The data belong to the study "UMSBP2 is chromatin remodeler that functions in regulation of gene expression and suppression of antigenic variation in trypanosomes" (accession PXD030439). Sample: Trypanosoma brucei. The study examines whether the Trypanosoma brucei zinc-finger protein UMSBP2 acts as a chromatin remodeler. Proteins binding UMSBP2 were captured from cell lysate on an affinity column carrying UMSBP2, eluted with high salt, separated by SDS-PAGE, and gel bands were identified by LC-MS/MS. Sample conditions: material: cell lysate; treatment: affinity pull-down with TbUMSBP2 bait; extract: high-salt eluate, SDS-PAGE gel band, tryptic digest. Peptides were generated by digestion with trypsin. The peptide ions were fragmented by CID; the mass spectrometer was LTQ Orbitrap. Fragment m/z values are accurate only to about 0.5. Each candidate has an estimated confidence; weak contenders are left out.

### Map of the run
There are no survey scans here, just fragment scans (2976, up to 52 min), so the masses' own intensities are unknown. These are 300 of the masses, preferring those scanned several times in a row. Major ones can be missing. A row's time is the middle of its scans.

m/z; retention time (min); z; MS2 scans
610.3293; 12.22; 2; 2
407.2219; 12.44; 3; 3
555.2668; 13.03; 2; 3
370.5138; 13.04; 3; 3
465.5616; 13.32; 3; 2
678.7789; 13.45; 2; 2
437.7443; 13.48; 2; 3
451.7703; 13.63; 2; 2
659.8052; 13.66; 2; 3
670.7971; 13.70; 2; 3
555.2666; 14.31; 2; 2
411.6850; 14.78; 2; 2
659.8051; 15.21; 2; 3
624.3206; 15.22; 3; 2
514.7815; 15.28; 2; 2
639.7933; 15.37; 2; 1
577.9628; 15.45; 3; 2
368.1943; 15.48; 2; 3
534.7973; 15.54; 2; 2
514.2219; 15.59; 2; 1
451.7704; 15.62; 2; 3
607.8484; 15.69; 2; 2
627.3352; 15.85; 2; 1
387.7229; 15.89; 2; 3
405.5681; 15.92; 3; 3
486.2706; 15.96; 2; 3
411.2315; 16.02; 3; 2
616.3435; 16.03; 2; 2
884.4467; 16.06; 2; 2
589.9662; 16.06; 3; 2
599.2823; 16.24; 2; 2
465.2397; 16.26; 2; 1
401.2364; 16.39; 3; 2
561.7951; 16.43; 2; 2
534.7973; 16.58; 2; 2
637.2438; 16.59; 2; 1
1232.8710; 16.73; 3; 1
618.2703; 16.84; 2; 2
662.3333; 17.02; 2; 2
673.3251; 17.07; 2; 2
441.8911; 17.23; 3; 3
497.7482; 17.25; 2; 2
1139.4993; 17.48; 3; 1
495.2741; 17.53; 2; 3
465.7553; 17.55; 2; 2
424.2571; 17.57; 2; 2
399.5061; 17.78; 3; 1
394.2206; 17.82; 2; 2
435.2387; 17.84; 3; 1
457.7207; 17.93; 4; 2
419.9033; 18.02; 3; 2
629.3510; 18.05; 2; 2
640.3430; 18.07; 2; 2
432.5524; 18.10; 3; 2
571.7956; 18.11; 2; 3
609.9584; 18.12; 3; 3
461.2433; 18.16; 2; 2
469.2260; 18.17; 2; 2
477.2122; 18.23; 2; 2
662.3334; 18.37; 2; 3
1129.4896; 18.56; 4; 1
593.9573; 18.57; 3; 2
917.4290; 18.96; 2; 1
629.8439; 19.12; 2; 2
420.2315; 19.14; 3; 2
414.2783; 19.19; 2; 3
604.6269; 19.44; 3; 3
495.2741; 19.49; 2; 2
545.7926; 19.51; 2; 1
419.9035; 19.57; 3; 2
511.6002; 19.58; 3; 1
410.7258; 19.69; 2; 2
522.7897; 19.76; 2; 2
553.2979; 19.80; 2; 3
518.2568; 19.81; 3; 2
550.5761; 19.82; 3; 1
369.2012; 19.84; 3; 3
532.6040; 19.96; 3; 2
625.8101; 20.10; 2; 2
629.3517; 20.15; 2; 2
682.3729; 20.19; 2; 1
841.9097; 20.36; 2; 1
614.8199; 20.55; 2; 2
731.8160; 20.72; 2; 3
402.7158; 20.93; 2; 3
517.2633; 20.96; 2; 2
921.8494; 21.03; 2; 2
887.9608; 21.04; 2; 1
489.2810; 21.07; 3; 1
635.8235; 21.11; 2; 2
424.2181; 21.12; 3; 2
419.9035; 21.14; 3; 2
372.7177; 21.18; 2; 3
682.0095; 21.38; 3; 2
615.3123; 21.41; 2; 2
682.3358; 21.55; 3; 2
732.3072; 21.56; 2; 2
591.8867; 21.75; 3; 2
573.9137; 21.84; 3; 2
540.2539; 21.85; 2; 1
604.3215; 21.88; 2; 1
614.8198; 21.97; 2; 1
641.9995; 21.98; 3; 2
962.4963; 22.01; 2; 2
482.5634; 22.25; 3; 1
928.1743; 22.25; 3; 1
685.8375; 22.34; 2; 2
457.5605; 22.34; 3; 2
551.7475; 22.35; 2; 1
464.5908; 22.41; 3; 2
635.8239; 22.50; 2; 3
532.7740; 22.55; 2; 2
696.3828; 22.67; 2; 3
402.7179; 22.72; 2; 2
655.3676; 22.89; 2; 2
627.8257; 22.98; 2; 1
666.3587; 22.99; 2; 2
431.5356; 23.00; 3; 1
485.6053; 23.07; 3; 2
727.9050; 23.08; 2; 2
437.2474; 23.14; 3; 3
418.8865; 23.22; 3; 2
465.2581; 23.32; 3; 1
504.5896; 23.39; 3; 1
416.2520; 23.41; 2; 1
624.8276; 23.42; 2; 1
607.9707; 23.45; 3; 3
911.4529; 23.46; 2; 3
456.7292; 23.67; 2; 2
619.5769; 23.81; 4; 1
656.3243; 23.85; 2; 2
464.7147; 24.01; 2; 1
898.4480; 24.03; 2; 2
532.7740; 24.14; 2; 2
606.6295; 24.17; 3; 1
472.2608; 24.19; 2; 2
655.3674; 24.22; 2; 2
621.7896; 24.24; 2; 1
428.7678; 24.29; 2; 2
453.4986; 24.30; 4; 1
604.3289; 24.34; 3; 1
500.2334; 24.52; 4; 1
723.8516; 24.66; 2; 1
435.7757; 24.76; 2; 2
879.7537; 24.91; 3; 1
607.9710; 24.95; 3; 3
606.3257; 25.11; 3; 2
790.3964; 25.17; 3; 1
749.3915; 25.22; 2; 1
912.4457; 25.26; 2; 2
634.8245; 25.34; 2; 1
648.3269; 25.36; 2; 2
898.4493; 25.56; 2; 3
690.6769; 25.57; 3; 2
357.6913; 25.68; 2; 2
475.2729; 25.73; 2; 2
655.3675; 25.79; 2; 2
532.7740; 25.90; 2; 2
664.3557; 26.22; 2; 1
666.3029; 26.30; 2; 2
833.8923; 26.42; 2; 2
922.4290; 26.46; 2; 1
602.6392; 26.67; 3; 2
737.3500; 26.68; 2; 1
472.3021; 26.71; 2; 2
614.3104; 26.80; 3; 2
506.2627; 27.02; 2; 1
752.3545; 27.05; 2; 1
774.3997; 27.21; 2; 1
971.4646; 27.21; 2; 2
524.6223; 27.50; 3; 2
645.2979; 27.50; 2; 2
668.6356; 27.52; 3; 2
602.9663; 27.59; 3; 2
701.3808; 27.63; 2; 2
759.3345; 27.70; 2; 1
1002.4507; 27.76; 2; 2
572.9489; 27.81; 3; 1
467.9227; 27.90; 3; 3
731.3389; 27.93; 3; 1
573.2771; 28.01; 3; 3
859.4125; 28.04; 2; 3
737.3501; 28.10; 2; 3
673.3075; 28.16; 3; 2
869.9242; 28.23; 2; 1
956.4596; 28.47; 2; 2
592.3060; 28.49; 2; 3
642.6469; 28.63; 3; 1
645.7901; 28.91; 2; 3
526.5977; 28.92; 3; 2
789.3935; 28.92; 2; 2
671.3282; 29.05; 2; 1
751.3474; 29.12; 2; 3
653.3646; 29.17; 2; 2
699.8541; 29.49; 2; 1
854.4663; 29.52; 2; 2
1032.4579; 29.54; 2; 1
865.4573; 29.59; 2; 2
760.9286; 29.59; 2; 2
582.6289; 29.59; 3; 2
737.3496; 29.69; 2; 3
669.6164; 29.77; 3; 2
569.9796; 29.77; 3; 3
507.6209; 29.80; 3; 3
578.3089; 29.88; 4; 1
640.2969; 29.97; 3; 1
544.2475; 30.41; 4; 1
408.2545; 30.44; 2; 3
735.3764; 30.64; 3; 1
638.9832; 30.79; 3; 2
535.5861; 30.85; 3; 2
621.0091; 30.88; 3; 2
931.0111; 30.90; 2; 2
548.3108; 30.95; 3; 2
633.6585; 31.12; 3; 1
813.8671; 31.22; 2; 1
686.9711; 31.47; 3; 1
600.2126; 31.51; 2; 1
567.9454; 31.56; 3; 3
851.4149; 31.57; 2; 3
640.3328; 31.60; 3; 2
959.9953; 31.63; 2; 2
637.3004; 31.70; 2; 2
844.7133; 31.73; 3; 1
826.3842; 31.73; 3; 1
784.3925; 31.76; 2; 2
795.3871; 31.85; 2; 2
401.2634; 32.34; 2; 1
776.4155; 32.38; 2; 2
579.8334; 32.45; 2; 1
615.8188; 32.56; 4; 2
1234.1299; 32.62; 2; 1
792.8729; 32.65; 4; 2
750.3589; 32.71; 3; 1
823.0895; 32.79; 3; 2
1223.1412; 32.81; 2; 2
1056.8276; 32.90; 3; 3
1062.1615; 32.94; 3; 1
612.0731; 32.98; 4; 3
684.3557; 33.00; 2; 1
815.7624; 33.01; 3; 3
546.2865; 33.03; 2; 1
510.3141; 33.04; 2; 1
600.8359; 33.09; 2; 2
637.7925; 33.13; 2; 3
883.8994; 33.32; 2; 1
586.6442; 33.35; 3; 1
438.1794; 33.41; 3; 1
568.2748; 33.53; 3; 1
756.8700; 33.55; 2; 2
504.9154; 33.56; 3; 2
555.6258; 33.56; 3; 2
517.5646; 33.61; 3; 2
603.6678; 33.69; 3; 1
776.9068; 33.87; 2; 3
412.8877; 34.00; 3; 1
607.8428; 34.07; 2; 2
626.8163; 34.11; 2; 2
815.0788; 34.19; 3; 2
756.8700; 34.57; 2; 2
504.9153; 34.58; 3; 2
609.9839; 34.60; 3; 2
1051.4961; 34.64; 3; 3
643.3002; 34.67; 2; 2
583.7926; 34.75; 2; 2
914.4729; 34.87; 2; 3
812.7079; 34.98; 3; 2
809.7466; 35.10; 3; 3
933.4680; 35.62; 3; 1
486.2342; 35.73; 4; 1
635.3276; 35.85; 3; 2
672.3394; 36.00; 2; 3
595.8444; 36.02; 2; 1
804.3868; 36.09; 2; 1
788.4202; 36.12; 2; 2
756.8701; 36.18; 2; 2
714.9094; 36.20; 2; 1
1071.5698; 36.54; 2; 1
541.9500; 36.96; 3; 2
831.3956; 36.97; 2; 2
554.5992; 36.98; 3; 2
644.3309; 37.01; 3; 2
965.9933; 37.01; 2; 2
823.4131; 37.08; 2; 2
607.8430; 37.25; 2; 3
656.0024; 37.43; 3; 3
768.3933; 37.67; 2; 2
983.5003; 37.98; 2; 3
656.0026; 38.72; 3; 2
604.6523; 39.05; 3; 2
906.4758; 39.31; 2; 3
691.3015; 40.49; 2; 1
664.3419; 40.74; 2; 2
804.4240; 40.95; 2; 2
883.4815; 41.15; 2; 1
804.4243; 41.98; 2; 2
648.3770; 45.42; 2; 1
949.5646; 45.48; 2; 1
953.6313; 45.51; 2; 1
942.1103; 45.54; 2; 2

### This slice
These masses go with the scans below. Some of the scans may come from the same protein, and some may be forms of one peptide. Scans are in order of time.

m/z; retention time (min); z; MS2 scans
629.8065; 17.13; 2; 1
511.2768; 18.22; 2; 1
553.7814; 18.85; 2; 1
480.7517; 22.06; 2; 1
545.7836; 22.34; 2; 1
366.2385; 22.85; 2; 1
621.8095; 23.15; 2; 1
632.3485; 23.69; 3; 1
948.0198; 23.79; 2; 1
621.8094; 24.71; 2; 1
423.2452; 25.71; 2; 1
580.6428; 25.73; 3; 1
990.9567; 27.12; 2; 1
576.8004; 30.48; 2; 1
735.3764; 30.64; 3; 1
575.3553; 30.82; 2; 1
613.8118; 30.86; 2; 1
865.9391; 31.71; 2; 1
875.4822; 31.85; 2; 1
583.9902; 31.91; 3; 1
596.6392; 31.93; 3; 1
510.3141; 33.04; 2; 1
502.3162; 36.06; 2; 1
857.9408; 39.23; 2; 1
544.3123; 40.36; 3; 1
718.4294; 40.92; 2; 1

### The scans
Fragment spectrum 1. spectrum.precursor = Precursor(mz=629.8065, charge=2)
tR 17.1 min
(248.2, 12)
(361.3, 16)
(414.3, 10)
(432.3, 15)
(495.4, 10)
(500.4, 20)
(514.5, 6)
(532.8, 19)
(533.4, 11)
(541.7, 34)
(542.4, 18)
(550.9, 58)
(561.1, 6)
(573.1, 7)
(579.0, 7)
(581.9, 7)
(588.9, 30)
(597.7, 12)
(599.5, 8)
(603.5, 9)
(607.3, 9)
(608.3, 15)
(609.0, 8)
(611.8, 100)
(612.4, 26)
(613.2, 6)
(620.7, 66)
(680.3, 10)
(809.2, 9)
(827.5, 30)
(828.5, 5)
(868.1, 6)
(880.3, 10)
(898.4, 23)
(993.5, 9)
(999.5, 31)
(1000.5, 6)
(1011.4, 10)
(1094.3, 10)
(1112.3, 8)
Peak identities: 248.2: y2, 533.4: y5, 680.3: y6, 827.5: y7, 999.5: y9, 500.4: y9(2+), 550.9: y10(2+), 1011.4: b10, 880.3: b9-H2O, 993.5: b10-H2O, 361.3: y3 or b4, 432.3: b5 or y4, 898.4: b9 or y8, 620.7: prec-H2O(2+), 828.5: y7 iso1, 1000.5: y9 iso1
Best candidate: SATTAM[Oxidation]M[Oxidation]TALTK (high, 99%)
Protein: Dynamin, putative (Tb03.48K5.360, Q582Q9)

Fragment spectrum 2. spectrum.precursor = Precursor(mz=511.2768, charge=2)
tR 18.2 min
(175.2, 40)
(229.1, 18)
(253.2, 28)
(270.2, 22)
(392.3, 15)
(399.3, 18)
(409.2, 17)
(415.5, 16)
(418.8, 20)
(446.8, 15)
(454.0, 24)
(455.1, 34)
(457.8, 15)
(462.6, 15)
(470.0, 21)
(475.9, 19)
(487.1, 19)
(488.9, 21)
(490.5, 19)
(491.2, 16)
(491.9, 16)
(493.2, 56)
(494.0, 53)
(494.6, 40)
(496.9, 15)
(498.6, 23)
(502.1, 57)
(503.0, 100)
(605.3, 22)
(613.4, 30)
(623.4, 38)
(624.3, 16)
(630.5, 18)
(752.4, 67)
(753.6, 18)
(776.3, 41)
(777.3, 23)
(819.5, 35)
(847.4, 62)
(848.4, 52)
Peak identities: 175.2: y1, 409.2: y3, 623.4: y5, 752.4: y6, 455.1: y7(2+), 270.2: b2, 399.3: b3, 613.4: b5, 776.3: b6, 847.4: b7, 229.1: y2-NH3, 392.3: y3-NH3, 253.2: b2-NH3, 502.1: prec-H2O(2+), 624.3: y5 iso1, 753.6: y6 iso1, 777.3: b6 iso1
Best candidate: LREDVYAR (high, 99%)
Protein: Dynamin, putative (Tb03.48K5.360, Q582Q9)

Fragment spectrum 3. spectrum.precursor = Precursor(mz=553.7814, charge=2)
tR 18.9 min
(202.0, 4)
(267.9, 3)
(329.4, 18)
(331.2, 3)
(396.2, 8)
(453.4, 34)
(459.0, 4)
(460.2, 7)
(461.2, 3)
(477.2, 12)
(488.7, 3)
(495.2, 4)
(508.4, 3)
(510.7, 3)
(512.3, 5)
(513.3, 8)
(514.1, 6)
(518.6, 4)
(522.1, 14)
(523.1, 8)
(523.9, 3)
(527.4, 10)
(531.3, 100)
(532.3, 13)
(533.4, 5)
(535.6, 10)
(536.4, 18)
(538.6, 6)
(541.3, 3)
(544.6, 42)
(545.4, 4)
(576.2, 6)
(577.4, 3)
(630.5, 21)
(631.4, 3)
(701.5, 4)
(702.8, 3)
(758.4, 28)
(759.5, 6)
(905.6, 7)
Peak identities: 531.3: y5, 630.5: y6, 701.5: y7, 758.4: y8, 905.6: y9, 453.4: y9(2+), 202.0: b2, 477.2: b5, 576.2: b6, 513.3: y5-H2O, 331.2: b3-H2O, 460.2: b5-NH3, 544.6: prec-H2O(2+), 532.3: y5 iso1, 577.4: b6 iso1, 631.4: y6 iso1, 759.5: y8 iso1
Best candidate: SNM[Oxidation]GAVPSSIK (high, 99%)
Protein: Dynamin, putative (Tb03.48K5.360, Q582Q9)

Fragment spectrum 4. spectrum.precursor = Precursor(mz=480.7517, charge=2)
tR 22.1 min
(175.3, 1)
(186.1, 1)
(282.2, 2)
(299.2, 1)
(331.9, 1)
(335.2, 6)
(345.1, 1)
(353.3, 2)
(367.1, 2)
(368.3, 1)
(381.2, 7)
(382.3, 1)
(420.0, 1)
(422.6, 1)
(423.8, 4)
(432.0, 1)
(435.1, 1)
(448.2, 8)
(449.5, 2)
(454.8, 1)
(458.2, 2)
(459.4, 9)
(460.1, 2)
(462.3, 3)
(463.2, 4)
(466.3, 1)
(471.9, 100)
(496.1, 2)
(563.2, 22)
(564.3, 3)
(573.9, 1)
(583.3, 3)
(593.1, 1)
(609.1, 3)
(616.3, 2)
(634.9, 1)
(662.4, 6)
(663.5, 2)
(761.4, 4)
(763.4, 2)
Peak identities: 335.2: y2, 448.2: y3, 563.2: y4, 662.4: y5, 761.4: y6, 471.9: prec-H2O(2+), 564.3: y4 iso1, 663.5: y5 iso1
Best candidate: QAVVDIC[Carbamidomethyl]R (high, 99%)
Protein: Dynamin, putative (Tb03.48K5.360, Q582Q9)

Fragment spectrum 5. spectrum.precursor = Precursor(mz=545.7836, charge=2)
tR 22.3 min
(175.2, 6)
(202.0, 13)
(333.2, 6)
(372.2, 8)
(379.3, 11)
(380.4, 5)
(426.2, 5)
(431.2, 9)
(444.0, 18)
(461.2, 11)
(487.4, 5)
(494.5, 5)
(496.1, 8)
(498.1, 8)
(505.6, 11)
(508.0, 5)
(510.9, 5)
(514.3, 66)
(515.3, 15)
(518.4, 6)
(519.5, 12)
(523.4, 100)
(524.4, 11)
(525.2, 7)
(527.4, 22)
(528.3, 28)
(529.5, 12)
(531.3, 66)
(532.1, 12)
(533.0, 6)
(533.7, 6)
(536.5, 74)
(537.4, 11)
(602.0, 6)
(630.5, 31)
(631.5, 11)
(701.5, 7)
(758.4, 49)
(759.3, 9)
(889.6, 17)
Compared with scan 3, this peptide measures about 16.00 Da lighter. Recurring here: that scan's b2, y5, y6, y7 and y8. Moved by the same mass: scan 3's b5 to 461.2, y9 to 889.6.
Peak identities: 531.3: y5, 630.5: y6, 701.5: y7, 758.4: y8, 889.6: y9, 202.0: b2, 333.2: b3, 461.2: b5, 514.3: y5-NH3, 372.2: b4-H2O, 536.5: prec-H2O(2+), 515.3: y5-NH3 iso1, 532.1: y5 iso1, 631.5: y6 iso1, 759.3: y8 iso1
Best candidate: SNMGAVPSSIK (high, 99%)
Protein: Dynamin, putative (Tb03.48K5.360, Q582Q9)

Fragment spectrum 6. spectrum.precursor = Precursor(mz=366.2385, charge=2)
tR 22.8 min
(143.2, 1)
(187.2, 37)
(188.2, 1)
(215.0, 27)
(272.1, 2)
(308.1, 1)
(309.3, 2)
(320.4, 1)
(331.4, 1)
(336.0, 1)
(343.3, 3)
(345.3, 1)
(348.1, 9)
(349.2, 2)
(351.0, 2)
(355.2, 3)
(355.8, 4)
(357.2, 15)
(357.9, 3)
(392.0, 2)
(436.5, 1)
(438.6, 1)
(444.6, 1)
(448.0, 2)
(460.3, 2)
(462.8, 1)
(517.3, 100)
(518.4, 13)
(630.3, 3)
Peak identities: 460.3: y4, 517.3: y5, 630.3: y6, 215.0: b2, 187.2: a2, 357.2: prec-H2O(2+), 518.4: y5 iso1
Best candidate: TLGVLTK (fairly high, 85%)
Protein: Dynamin, putative (Tb03.48K5.360, Q582Q9)

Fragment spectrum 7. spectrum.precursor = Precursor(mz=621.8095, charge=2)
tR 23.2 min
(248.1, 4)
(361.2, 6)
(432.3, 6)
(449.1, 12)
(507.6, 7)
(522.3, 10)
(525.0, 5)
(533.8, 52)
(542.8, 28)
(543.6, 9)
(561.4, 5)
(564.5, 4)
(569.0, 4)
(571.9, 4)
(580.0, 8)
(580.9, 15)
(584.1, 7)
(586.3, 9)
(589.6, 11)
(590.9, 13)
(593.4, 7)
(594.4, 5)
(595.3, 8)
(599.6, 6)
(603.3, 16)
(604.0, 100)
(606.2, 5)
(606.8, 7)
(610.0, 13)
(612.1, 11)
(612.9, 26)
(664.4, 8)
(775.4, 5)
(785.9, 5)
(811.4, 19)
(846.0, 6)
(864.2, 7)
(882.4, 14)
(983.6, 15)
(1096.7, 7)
Compared with scan 1, this peptide measures about 15.99 Da lighter. The peaks in common include scan 1's y2. Moved by the same mass, divided by the ion's charge: that scan's y6 to 664.4, y9 to 983.6, y10(2+) to 542.8.
Peak identities: 248.1: y2, 664.4: y6, 983.6: y9, 542.8: y10(2+), 1096.7: b11, 533.8: y10-H2O(2+), 561.4: b6-H2O, 811.4: b8 or y7, 882.4: b9 or y8, 612.9: prec-H2O(2+)
Best candidate: SATTAM[Oxidation]MTALTK (fairly high, 95%)
Protein: Dynamin, putative (Tb03.48K5.360, Q582Q9)

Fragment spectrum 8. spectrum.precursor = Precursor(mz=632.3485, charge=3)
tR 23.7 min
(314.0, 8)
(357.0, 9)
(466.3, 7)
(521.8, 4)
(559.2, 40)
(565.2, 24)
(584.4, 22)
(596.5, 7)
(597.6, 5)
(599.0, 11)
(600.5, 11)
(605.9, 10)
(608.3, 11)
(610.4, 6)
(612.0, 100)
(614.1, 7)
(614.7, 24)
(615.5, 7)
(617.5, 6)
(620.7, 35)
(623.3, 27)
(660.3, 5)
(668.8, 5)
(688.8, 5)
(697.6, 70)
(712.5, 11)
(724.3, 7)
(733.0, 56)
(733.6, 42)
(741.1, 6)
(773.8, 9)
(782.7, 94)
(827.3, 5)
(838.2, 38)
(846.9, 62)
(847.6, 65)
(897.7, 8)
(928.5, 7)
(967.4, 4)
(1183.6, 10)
Peak identities: 584.4: y5, 712.5: y6, 827.3: y7, 928.5: y8, 600.5: y11(2+), 668.8: y12(2+), 697.6: y13(2+), 733.0: y14(2+), 782.7: y15(2+), 846.9: y16(2+), 565.2: y16(3+), 897.7: y17(2+), 599.0: y17(3+), 559.2: b6, 967.4: b10, 1183.6: b12, 314.0: b3-H2O, 357.0: y6(2+) or y3-NH3, 773.8: y15-H2O(2+) or y15-NH3(2+)
Best candidate: TTEVAGHSAITDKPINLK (high, 99%)
Protein: Dynamin, putative (Tb03.48K5.360, Q582Q9)

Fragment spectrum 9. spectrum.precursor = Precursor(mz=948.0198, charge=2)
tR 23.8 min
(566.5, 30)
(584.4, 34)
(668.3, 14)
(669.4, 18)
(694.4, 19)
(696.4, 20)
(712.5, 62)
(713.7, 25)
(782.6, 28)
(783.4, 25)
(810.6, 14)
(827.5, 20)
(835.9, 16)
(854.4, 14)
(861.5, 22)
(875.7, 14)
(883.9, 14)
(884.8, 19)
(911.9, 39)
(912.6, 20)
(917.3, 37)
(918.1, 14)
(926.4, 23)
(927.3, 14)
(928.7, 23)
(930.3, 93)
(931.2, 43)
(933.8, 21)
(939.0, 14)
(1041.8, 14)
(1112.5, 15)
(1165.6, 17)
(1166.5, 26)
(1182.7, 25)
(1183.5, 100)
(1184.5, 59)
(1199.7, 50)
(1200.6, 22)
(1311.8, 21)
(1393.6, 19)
Same neutral mass as scan 8, at another charge and at about the same time. The peaks in common include that scan's b12, y5, y6, y7 and y15(2+).
Peak identities: 584.4: y5, 712.5: y6, 827.5: y7, 1041.8: y9, 1199.7: y11, 669.4: y12(2+), 782.6: y15(2+), 696.4: b7, 783.4: b8, 854.4: b9, 1183.5: b12, 1311.8: b13, 694.4: y6-H2O, 810.6: y7-NH3, 1182.7: y11-NH3, 1165.6: b12-H2O, 668.3: a7, 939.0: prec-H2O(2+), 1184.5: b12 iso1, 1200.6: y11 iso1
Best candidate: TTEVAGHSAITDKPINLK (high, 99%)
Protein: Dynamin, putative (Tb03.48K5.360, Q582Q9)

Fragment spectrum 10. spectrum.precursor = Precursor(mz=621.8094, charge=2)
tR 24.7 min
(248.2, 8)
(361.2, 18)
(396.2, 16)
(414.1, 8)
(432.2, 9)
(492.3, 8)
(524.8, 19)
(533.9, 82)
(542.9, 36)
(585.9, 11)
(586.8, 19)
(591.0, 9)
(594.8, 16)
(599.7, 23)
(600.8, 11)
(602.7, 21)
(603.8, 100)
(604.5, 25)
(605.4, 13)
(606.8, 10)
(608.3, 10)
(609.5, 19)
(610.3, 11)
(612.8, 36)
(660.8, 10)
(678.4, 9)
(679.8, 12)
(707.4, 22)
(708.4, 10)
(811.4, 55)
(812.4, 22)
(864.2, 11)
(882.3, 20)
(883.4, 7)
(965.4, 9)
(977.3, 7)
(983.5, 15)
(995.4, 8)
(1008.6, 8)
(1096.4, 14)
Same precursor as scan 7, but 2 min later. Recurring here: that scan's b11, y2, y9 and y10(2+).
Peak identities: 248.2: y2, 811.4: y7, 983.5: y9, 492.3: y9(2+), 542.9: y10(2+), 882.3: b9, 995.4: b10, 1096.4: b11, 533.9: y10-H2O(2+), 414.1: b5-H2O, 977.3: b10-H2O, 361.2: y3 or b4, 432.2: b5 or y4, 612.8: prec-H2O(2+), 812.4: y7 iso1, 883.4: b9 iso1
Best candidate: SATTAM[Oxidation]MTALTK (low, 50%); else SATTAMM[Oxidation]TALTK (low, 45%)
Protein: Dynamin, putative (Tb03.48K5.360, Q582Q9)

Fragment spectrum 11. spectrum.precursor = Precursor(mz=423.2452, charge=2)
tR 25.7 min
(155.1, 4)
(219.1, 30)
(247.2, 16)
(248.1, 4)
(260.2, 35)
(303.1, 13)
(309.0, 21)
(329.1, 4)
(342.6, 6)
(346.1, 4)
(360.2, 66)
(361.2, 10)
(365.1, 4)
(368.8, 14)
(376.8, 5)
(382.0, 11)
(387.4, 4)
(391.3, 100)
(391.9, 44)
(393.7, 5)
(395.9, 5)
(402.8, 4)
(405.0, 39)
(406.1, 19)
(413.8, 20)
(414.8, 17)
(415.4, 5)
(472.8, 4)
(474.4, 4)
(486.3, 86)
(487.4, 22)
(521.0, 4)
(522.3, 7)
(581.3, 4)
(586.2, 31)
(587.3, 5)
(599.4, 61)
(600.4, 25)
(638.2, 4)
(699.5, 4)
Peak identities: 260.2: y2, 486.3: y4, 599.4: y5, 247.2: b2, 360.2: b3, 586.2: b5, 699.5: b6, 581.3: y5-H2O, 219.1: a2, 361.2: b3 iso1, 487.4: y4 iso1, 587.3: b5 iso1, 600.4: y5 iso1
Best candidate: M[Oxidation]VIPELK (fairly high, 95%)
Protein: Dynamin, putative (Tb03.48K5.360, Q582Q9)

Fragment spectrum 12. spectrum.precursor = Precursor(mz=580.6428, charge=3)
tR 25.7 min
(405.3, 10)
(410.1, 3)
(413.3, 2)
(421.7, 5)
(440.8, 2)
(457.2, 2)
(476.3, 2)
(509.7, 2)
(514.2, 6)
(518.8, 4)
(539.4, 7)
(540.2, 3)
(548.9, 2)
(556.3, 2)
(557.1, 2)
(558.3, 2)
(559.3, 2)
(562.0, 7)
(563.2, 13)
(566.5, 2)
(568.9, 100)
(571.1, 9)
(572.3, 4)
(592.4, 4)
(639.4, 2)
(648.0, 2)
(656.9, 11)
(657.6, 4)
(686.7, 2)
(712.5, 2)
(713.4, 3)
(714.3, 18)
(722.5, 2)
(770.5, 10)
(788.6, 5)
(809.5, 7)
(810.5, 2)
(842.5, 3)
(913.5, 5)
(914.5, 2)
Peak identities: 809.5: y7, 405.3: y7(2+), 518.8: y9(2+), 592.4: y10(2+), 656.9: y11(2+), 714.3: y12(2+), 770.5: y13(2+), 410.1: b4-H2O, 842.5: b7-H2O, 913.5: b8-H2O, 810.5: y7 iso1, 914.5: b8-H2O iso1
Best candidate: EALNEFRAPTVEHVK (high, 99%)
Protein: Dynamin, putative (Tb03.48K5.360, Q582Q9)

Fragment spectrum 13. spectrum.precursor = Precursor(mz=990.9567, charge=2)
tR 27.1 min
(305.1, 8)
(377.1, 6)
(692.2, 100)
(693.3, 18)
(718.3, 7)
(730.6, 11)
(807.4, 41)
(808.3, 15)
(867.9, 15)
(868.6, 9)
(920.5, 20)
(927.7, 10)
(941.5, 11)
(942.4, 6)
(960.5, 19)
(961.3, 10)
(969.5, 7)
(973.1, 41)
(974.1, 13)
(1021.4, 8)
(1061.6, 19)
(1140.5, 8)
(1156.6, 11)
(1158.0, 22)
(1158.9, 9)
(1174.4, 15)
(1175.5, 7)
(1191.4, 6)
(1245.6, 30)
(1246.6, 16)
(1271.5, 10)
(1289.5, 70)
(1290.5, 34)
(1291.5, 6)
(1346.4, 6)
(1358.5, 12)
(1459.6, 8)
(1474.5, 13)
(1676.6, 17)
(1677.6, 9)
Peak identities: 305.1: y3, 692.2: y8, 807.4: y9, 920.5: y10, 1021.4: y11, 1245.6: y13, 1358.5: y14, 1459.6: y15, 730.6: y15(2+), 867.9: y17(2+), 941.5: y18(2+), 960.5: b8, 1061.6: b9, 1174.4: b10, 1289.5: b11, 1346.4: b12, 1474.5: b14, 1676.6: b16, 1140.5: y12-H2O, 718.3: b6-H2O, 1156.6: b10-H2O, 1271.5: b11-H2O, 693.3: y8 iso1, 808.3: y9 iso1, 1175.5: b10 iso1, 1246.6: y13 iso1, 1290.5: b11 iso1, 1677.6: b16 iso1
Best candidate: VFC[Carbamidomethyl]DTLSHTIDGGASDASK (high, 99%)
Protein: Dynamin, putative (Tb03.48K5.360, Q582Q9)

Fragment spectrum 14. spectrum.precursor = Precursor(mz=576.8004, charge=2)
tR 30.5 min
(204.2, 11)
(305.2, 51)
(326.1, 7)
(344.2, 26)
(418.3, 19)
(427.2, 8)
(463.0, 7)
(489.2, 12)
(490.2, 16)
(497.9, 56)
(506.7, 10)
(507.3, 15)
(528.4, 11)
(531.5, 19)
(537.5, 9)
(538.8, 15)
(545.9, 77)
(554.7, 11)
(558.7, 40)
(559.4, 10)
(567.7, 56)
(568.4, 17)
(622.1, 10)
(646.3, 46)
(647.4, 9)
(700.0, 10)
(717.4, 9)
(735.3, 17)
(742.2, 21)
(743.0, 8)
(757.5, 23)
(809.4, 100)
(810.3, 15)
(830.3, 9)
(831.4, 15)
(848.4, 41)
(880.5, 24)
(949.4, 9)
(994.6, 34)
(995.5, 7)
Peak identities: 204.2: y2, 305.2: y3, 418.3: y4, 531.5: y5, 646.3: y6, 809.4: y7, 880.5: y8, 994.6: y9, 497.9: y9(2+), 344.2: b4, 507.3: b5, 622.1: b6, 735.3: b7, 848.4: b8, 949.4: b9, 326.1: b4-H2O, 489.2: b5-H2O, 490.2: b5-NH3, 717.4: b7-H2O, 830.3: b8-H2O, 831.4: b8-NH3, 567.7: prec-H2O(2+), 647.4: y6 iso1, 810.3: y7 iso1, 995.5: y9 iso1
Best candidate: GTNAYDILTGK (high, 99%)
Protein: Dynamin, putative (Tb03.48K5.360, Q582Q9)

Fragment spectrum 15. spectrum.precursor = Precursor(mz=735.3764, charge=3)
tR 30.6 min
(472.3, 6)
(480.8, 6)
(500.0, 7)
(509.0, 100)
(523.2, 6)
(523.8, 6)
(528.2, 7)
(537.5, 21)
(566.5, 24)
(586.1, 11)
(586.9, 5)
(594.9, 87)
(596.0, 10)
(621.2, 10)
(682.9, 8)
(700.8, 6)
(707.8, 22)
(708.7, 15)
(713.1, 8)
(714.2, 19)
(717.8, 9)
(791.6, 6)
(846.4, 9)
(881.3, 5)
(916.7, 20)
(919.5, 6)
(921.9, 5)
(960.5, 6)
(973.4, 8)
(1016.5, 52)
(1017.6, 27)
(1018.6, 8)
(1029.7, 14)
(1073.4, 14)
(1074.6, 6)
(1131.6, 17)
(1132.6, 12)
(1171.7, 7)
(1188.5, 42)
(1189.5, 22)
Peak identities: 791.6: y7, 919.5: y9, 1016.5: y10, 509.0: y10(2+), 1131.6: y11, 566.5: y11(2+), 846.4: b7, 960.5: b8, 480.8: b8(2+), 1073.4: b9, 537.5: b9(2+), 1188.5: b10, 594.9: b10(2+), 707.8: b13(2+), 916.7: b17(2+), 1029.7: b19(2+), 714.2: b6-NH3, 1074.6: b9 iso1, 1132.6: y11 iso1, 1189.5: b10 iso1
Best candidate: LGM[Oxidation]REQDNIDPGASM[Oxidation]LALIK (high, 99%)
Protein: Dynamin, putative (Tb03.48K5.360, Q582Q9)

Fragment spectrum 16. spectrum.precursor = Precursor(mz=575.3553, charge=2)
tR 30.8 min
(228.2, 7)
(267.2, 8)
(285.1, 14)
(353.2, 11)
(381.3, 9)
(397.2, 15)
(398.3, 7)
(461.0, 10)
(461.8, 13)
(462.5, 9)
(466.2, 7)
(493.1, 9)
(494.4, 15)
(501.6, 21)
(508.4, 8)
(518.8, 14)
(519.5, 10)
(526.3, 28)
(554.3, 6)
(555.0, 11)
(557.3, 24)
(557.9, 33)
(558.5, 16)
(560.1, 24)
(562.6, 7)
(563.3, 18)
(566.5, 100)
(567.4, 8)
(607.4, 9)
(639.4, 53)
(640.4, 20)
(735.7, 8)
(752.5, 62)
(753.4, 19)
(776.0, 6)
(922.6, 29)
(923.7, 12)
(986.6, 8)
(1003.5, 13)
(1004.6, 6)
Peak identities: 397.2: y3, 526.3: y4, 639.4: y5, 752.5: y6, 922.6: y8, 461.8: y8(2+), 518.8: y9(2+), 228.2: b2, 285.1: b3, 398.3: b4, 1003.5: b9, 508.4: y4-H2O, 267.2: b3-H2O, 381.3: b4-NH3, 494.4: b5-NH3, 607.4: b6-NH3, 986.6: b9-NH3, 566.5: prec-H2O(2+), 640.4: y5 iso1, 923.7: y8 iso1, 1004.6: b9 iso1
Best candidate: LNGLLLEHIK (high, 99%)
Protein: Dynamin, putative (Tb03.48K5.360, Q582Q9)

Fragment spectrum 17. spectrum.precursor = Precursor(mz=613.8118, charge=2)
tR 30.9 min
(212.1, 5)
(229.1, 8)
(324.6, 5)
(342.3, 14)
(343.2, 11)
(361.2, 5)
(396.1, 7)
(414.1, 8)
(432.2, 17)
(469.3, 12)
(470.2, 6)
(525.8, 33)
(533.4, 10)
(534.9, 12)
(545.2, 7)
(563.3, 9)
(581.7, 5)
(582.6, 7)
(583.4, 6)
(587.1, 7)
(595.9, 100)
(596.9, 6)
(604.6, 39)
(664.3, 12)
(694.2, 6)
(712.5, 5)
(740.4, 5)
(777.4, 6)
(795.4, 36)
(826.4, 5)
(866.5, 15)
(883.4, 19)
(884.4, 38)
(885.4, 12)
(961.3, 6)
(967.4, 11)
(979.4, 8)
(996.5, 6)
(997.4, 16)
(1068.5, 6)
Relative to scan 7, the neutral mass is about 16.00 Da lighter. The peaks in common include scan 7's y6. Moved by the same mass, divided by the ion's charge: that scan's y9 to 967.4, y10(2+) to 534.9.
Peak identities: 533.4: y5, 664.3: y6, 795.4: y7, 967.4: y9, 1068.5: y10, 534.9: y10(2+), 563.3: b6, 694.2: b7, 979.4: b10, 525.8: y10-H2O(2+), 545.2: b6-H2O, 961.3: b10-H2O, 432.2: b5 or y4, 866.5: y8 or b9, 604.6: prec-H2O(2+)
Best candidate: SATTAMMTALTK (high, 99%)
Protein: Dynamin, putative (Tb03.48K5.360, Q582Q9)

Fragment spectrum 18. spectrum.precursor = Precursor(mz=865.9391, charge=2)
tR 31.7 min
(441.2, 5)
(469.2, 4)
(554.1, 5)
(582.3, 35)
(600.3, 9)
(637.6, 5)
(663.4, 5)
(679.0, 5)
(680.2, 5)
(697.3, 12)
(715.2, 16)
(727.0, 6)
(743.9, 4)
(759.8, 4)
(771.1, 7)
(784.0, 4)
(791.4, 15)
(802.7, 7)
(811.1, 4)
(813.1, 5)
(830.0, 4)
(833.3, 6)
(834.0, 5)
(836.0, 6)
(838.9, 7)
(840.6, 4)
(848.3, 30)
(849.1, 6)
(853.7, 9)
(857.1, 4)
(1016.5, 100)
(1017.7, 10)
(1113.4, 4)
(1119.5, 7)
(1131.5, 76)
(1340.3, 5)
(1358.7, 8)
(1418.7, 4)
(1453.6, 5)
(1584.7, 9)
Compared with scan 15, this peptide measures about 473.24 Da lighter. Shared peaks include scan 15's y7, y10 and y11. Moved by the same mass: that scan's b9 to 600.3 (b5 here), b10 to 715.2 (b6 here).
Peak identities: 791.4: y7, 1016.5: y10, 1131.5: y11, 1358.7: y13, 600.3: b5, 715.2: b6, 1584.7: b15, 469.2: b4-H2O, 582.3: b5-H2O, 697.3: b6-H2O, 1453.6: b14-H2O, 857.1: prec-H2O(2+), 1017.7: y10 iso1
Best candidate: EQDNIDPGASM[Oxidation]LALIK (fairly high, 90%)
Protein: Dynamin, putative (Tb03.48K5.360, Q582Q9)

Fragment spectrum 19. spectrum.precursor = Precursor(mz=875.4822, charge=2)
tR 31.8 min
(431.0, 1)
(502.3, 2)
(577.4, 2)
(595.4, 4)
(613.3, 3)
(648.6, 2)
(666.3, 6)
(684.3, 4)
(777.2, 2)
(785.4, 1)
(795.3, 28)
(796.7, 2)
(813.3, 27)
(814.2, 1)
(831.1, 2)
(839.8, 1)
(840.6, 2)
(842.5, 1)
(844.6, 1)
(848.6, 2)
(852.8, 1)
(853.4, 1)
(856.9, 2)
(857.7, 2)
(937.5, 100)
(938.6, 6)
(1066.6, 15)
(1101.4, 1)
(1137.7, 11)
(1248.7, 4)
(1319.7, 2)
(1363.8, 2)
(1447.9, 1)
Peak identities: 840.6: y7, 937.5: y8, 1066.6: y9, 1137.7: y10, 613.3: b6, 684.3: b7, 813.3: b8, 1248.7: b12, 1319.7: b13, 595.4: b6-H2O, 666.3: b7-H2O, 795.3: b8-H2O, 814.2: b8 iso1, 938.6: y8 iso1
Best candidate: TVGELLAEPPQIAQQR (high, 99%)
Protein: Dynamin, putative (Tb03.48K5.360, Q582Q9)

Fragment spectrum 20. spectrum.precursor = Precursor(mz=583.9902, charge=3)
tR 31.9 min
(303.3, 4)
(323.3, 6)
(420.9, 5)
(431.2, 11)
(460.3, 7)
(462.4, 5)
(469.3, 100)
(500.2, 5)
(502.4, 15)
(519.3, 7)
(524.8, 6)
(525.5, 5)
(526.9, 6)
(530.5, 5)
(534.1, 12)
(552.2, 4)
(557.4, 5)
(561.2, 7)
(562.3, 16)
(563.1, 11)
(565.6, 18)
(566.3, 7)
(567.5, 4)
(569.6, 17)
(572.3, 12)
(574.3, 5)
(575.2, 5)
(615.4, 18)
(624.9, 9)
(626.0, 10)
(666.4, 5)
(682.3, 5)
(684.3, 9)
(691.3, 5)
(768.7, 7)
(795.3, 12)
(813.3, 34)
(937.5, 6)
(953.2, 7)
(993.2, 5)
The same neutral mass as scan 19, in a different charge state and at about the same time. Recurring here: that scan's b7, b8 and y8.
Peak identities: 303.3: y2, 431.2: y3, 502.4: y4, 615.4: y5, 420.9: y7(2+), 937.5: y8, 469.3: y8(2+), 534.1: y9(2+), 569.6: y10(2+), 626.0: y11(2+), 682.3: y12(2+), 500.2: b5, 684.3: b7, 813.3: b8, 624.9: b12(2+), 666.4: b7-H2O
Best candidate: TVGELLAEPPQIAQQR (high, 99%)
Protein: Dynamin, putative (Tb03.48K5.360, Q582Q9)

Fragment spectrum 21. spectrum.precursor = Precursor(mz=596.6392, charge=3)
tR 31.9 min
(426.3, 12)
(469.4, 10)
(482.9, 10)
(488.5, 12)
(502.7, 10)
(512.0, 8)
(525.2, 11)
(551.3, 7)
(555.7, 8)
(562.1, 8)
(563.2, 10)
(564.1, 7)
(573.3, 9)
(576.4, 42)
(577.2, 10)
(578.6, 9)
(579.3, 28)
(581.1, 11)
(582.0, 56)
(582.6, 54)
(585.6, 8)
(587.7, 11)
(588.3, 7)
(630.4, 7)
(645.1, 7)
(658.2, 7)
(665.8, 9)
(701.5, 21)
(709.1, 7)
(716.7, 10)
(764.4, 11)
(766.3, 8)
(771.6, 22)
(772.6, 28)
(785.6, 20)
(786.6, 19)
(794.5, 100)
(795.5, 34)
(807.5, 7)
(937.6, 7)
Peak identities: 937.6: y8, 469.4: y8(2+), 588.3: y10(2+), 645.1: y11(2+), 701.5: y12(2+), 766.3: y13(2+), 794.5: y14(2+), 426.3: b8(2+), 807.5: b15(2+), 785.6: y14-H2O(2+)
Best candidate: TVGELLAEPPQIAQQR + a calcium ion in place of two protons (+37.947 Da) (site open) (very low, 35%)
Protein: Dynamin, putative (Tb03.48K5.360, Q582Q9), if the peptide is right

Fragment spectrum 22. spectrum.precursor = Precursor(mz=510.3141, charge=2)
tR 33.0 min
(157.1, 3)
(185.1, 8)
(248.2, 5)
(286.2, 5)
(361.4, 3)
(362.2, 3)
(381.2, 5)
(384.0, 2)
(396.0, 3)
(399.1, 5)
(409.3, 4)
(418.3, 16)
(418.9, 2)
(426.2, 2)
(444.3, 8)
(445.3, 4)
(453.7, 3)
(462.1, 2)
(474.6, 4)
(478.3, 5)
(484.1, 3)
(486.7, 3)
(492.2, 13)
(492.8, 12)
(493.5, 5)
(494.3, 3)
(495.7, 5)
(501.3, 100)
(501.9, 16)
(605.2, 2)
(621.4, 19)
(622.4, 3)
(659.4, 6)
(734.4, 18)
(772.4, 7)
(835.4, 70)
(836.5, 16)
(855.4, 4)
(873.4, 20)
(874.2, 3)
Peak identities: 248.2: y2, 361.4: y3, 621.4: y5, 734.4: y6, 835.4: y7, 418.3: y7(2+), 185.1: b2, 286.2: b3, 399.1: b4, 659.4: b6, 772.4: b7, 873.4: b8, 381.2: b4-H2O, 157.1: a2, 501.3: prec-H2O(2+), 622.4: y5 iso1, 836.5: y7 iso1
Best candidate: AITLLM[Oxidation]ITK (high, 99%)
Protein: Dynamin, putative (Tb03.48K5.360, Q582Q9)

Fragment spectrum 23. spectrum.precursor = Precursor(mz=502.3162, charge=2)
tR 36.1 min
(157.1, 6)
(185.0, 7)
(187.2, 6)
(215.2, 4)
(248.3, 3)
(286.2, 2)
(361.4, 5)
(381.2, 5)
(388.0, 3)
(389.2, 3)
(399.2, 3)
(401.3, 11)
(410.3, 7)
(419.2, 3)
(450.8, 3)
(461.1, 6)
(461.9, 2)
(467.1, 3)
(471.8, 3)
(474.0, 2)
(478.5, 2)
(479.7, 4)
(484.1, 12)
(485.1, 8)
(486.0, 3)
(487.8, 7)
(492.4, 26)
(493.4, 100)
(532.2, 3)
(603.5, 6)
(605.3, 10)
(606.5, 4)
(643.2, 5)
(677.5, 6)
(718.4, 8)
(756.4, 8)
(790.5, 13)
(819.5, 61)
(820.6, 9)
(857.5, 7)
Compared with scan 22, this peptide measures about 16.00 Da lighter. The peaks in common include scan 22's b2, b3 and b4. Shifted by that mass: scan 22's b7 to 756.4, b8 to 857.5, y5 to 605.3, y6 to 718.4, y7 to 819.5.
Peak identities: 492.4: y4, 605.3: y5, 718.4: y6, 819.5: y7, 410.3: y7(2+), 185.0: b2, 286.2: b3, 399.2: b4, 756.4: b7, 857.5: b8, 401.3: y7-H2O(2+), 381.2: b4-H2O, 157.1: a2, 493.4: prec-H2O(2+), 820.6: y7 iso1
Best candidate: AITLLMITK (high, 99%)
Protein: Dynamin, putative (Tb03.48K5.360, Q582Q9)

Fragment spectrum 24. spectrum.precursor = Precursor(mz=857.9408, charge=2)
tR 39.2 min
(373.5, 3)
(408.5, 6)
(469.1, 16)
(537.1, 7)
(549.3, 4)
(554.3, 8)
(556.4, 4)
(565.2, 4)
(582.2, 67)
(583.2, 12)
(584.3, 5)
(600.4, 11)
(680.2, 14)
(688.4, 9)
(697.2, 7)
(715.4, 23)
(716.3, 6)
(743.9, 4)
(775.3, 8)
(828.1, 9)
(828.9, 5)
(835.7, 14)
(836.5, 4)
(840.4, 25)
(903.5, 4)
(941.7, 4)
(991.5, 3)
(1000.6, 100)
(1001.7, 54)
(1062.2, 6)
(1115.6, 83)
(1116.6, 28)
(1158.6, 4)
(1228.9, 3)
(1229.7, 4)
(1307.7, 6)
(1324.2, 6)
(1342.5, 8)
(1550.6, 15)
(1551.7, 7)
Relative to scan 18, the neutral mass is about 16.00 Da lighter. The peaks in common include that scan's b5 and b6. Moved by the same mass: scan 18's y7 to 775.3, y10 to 1000.6, y11 to 1115.6.
Peak identities: 688.4: y6, 775.3: y7, 903.5: y9, 1000.6: y10, 1115.6: y11, 600.4: b5, 715.4: b6, 1158.6: b11, 1342.5: b13, 549.3: y11-H2O(2+), 469.1: b4-H2O, 582.2: b5-H2O, 697.2: b6-H2O, 1550.6: b15-H2O, 716.3: b6 iso1, 1001.7: y10 iso1, 1116.6: y11 iso1
Best candidate: EQDNIDPGASMLALIK (high, 99%)
Protein: Dynamin, putative (Tb03.48K5.360, Q582Q9)

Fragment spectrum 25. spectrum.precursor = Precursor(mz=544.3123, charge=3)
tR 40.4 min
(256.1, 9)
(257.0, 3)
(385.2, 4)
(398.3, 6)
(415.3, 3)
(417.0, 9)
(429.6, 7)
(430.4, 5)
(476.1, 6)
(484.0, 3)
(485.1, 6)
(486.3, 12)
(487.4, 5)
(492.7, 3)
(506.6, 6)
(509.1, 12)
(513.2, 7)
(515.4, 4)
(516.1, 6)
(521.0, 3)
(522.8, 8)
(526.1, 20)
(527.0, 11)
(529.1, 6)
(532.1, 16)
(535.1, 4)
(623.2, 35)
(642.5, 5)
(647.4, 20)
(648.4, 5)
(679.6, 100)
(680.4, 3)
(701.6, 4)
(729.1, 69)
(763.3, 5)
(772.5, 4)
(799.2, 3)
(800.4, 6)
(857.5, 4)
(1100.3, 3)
Peak identities: 385.2: y3, 532.1: y4, 647.4: y5, 417.0: y7(2+), 522.8: y9(2+), 623.2: y11(2+), 679.6: y12(2+), 486.3: y13(3+), 772.5: y14(2+), 516.1: b5, 799.2: b8, 492.7: b10(2+), 763.3: y14-H2O(2+), 256.1: b3-H2O, 729.1: y13(2+) or b14(2+), 648.4: y5 iso1
Best candidate: SSVLEAIVGKDFLPR (high, 99%)
Protein: Dynamin, putative (Tb03.48K5.360, Q582Q9)

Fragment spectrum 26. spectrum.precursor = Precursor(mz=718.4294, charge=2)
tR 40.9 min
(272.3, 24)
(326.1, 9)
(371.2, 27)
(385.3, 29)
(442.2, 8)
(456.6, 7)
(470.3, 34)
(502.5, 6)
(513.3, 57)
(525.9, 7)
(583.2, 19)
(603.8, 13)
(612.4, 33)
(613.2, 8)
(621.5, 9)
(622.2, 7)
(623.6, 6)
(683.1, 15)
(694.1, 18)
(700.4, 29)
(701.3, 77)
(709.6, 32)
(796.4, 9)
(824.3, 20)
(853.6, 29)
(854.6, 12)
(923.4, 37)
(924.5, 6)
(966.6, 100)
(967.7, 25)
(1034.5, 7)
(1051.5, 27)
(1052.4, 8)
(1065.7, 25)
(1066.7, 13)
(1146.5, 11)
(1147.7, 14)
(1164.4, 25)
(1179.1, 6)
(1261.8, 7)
Peak identities: 272.3: y2, 385.3: y3, 513.3: y4, 612.4: y5, 853.6: y7, 966.6: y8, 1065.7: y9, 371.2: b3, 470.3: b4, 583.2: b5, 824.3: b7, 923.4: b8, 1051.5: b9, 1164.4: b10, 1261.8: b11, 1034.5: b9-NH3, 1146.5: b10-H2O, 1147.7: b10-NH3, 442.2: a4, 709.6: prec-H2O(2+), 854.6: y7 iso1, 924.5: b8 iso1, 967.7: y8 iso1, 1052.4: b9 iso1, 1066.7: y9 iso1
Best candidate: C[Carbamidomethyl]PLVLQLVQLPR (high, 99%)
Protein: Dynamin, putative (Tb03.48K5.360, Q582Q9)

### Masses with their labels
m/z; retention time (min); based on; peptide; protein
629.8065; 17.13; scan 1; SATTAM[Oxidation]M[Oxidation]TALTK; Tb03.48K5.360
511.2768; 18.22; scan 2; LREDVYAR; Tb03.48K5.360
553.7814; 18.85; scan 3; SNM[Oxidation]GAVPSSIK; Tb03.48K5.360
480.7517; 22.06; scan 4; QAVVDIC[Carbamidomethyl]R; Tb03.48K5.360
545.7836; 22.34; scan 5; SNMGAVPSSIK; Tb03.48K5.360
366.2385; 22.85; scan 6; TLGVLTK; Tb03.48K5.360
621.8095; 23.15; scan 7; SATTAM[Oxidation]MTALTK; Tb03.48K5.360
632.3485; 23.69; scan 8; TTEVAGHSAITDKPINLK; Tb03.48K5.360
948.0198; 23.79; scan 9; TTEVAGHSAITDKPINLK; Tb03.48K5.360
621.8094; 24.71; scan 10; SATTAM[Oxidation]MTALTK (site uncertain); Tb03.48K5.360
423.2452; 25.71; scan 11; M[Oxidation]VIPELK; Tb03.48K5.360
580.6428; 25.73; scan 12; EALNEFRAPTVEHVK; Tb03.48K5.360
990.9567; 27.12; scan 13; VFC[Carbamidomethyl]DTLSHTIDGGASDASK; Tb03.48K5.360
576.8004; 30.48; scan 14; GTNAYDILTGK; Tb03.48K5.360
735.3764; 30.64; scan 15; LGM[Oxidation]REQDNIDPGASM[Oxidation]LALIK; Tb03.48K5.360
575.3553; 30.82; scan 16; LNGLLLEHIK; Tb03.48K5.360
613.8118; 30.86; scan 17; SATTAMMTALTK; Tb03.48K5.360
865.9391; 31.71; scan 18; EQDNIDPGASM[Oxidation]LALIK; Tb03.48K5.360
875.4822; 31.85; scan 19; TVGELLAEPPQIAQQR; Tb03.48K5.360
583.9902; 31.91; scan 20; TVGELLAEPPQIAQQR; Tb03.48K5.360
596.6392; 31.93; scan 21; TVGELLAEPPQIAQQR, carrying a calcium ion in place of two protons (+37.947 Da) at an undetermined site (only a guess); Tb03.48K5.360, if the peptide is right
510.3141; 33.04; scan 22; AITLLM[Oxidation]ITK; Tb03.48K5.360
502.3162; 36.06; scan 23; AITLLMITK; Tb03.48K5.360
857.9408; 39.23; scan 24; EQDNIDPGASMLALIK; Tb03.48K5.360
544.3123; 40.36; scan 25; SSVLEAIVGKDFLPR; Tb03.48K5.360
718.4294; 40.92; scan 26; C[Carbamidomethyl]PLVLQLVQLPR; Tb03.48K5.360

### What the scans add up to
- Scans 1, 2, 3, 4, 5, 6, 7, 8, 9, 10, 11, 12, 13, 14, 15, 16, 17, 18, 19, 20, 22, 23, 24, 25 and 26: 17 peptides of Dynamin, putative (Tb03.48K5.360, Q582Q9). These scans cover residues 40-54, 62-73, 104-121, 198-204, 211-221, 279-295, 312-350, 450-472, 545-555, 593-609 and 619-646 of its 660 residues. Scan 21 may belong here too.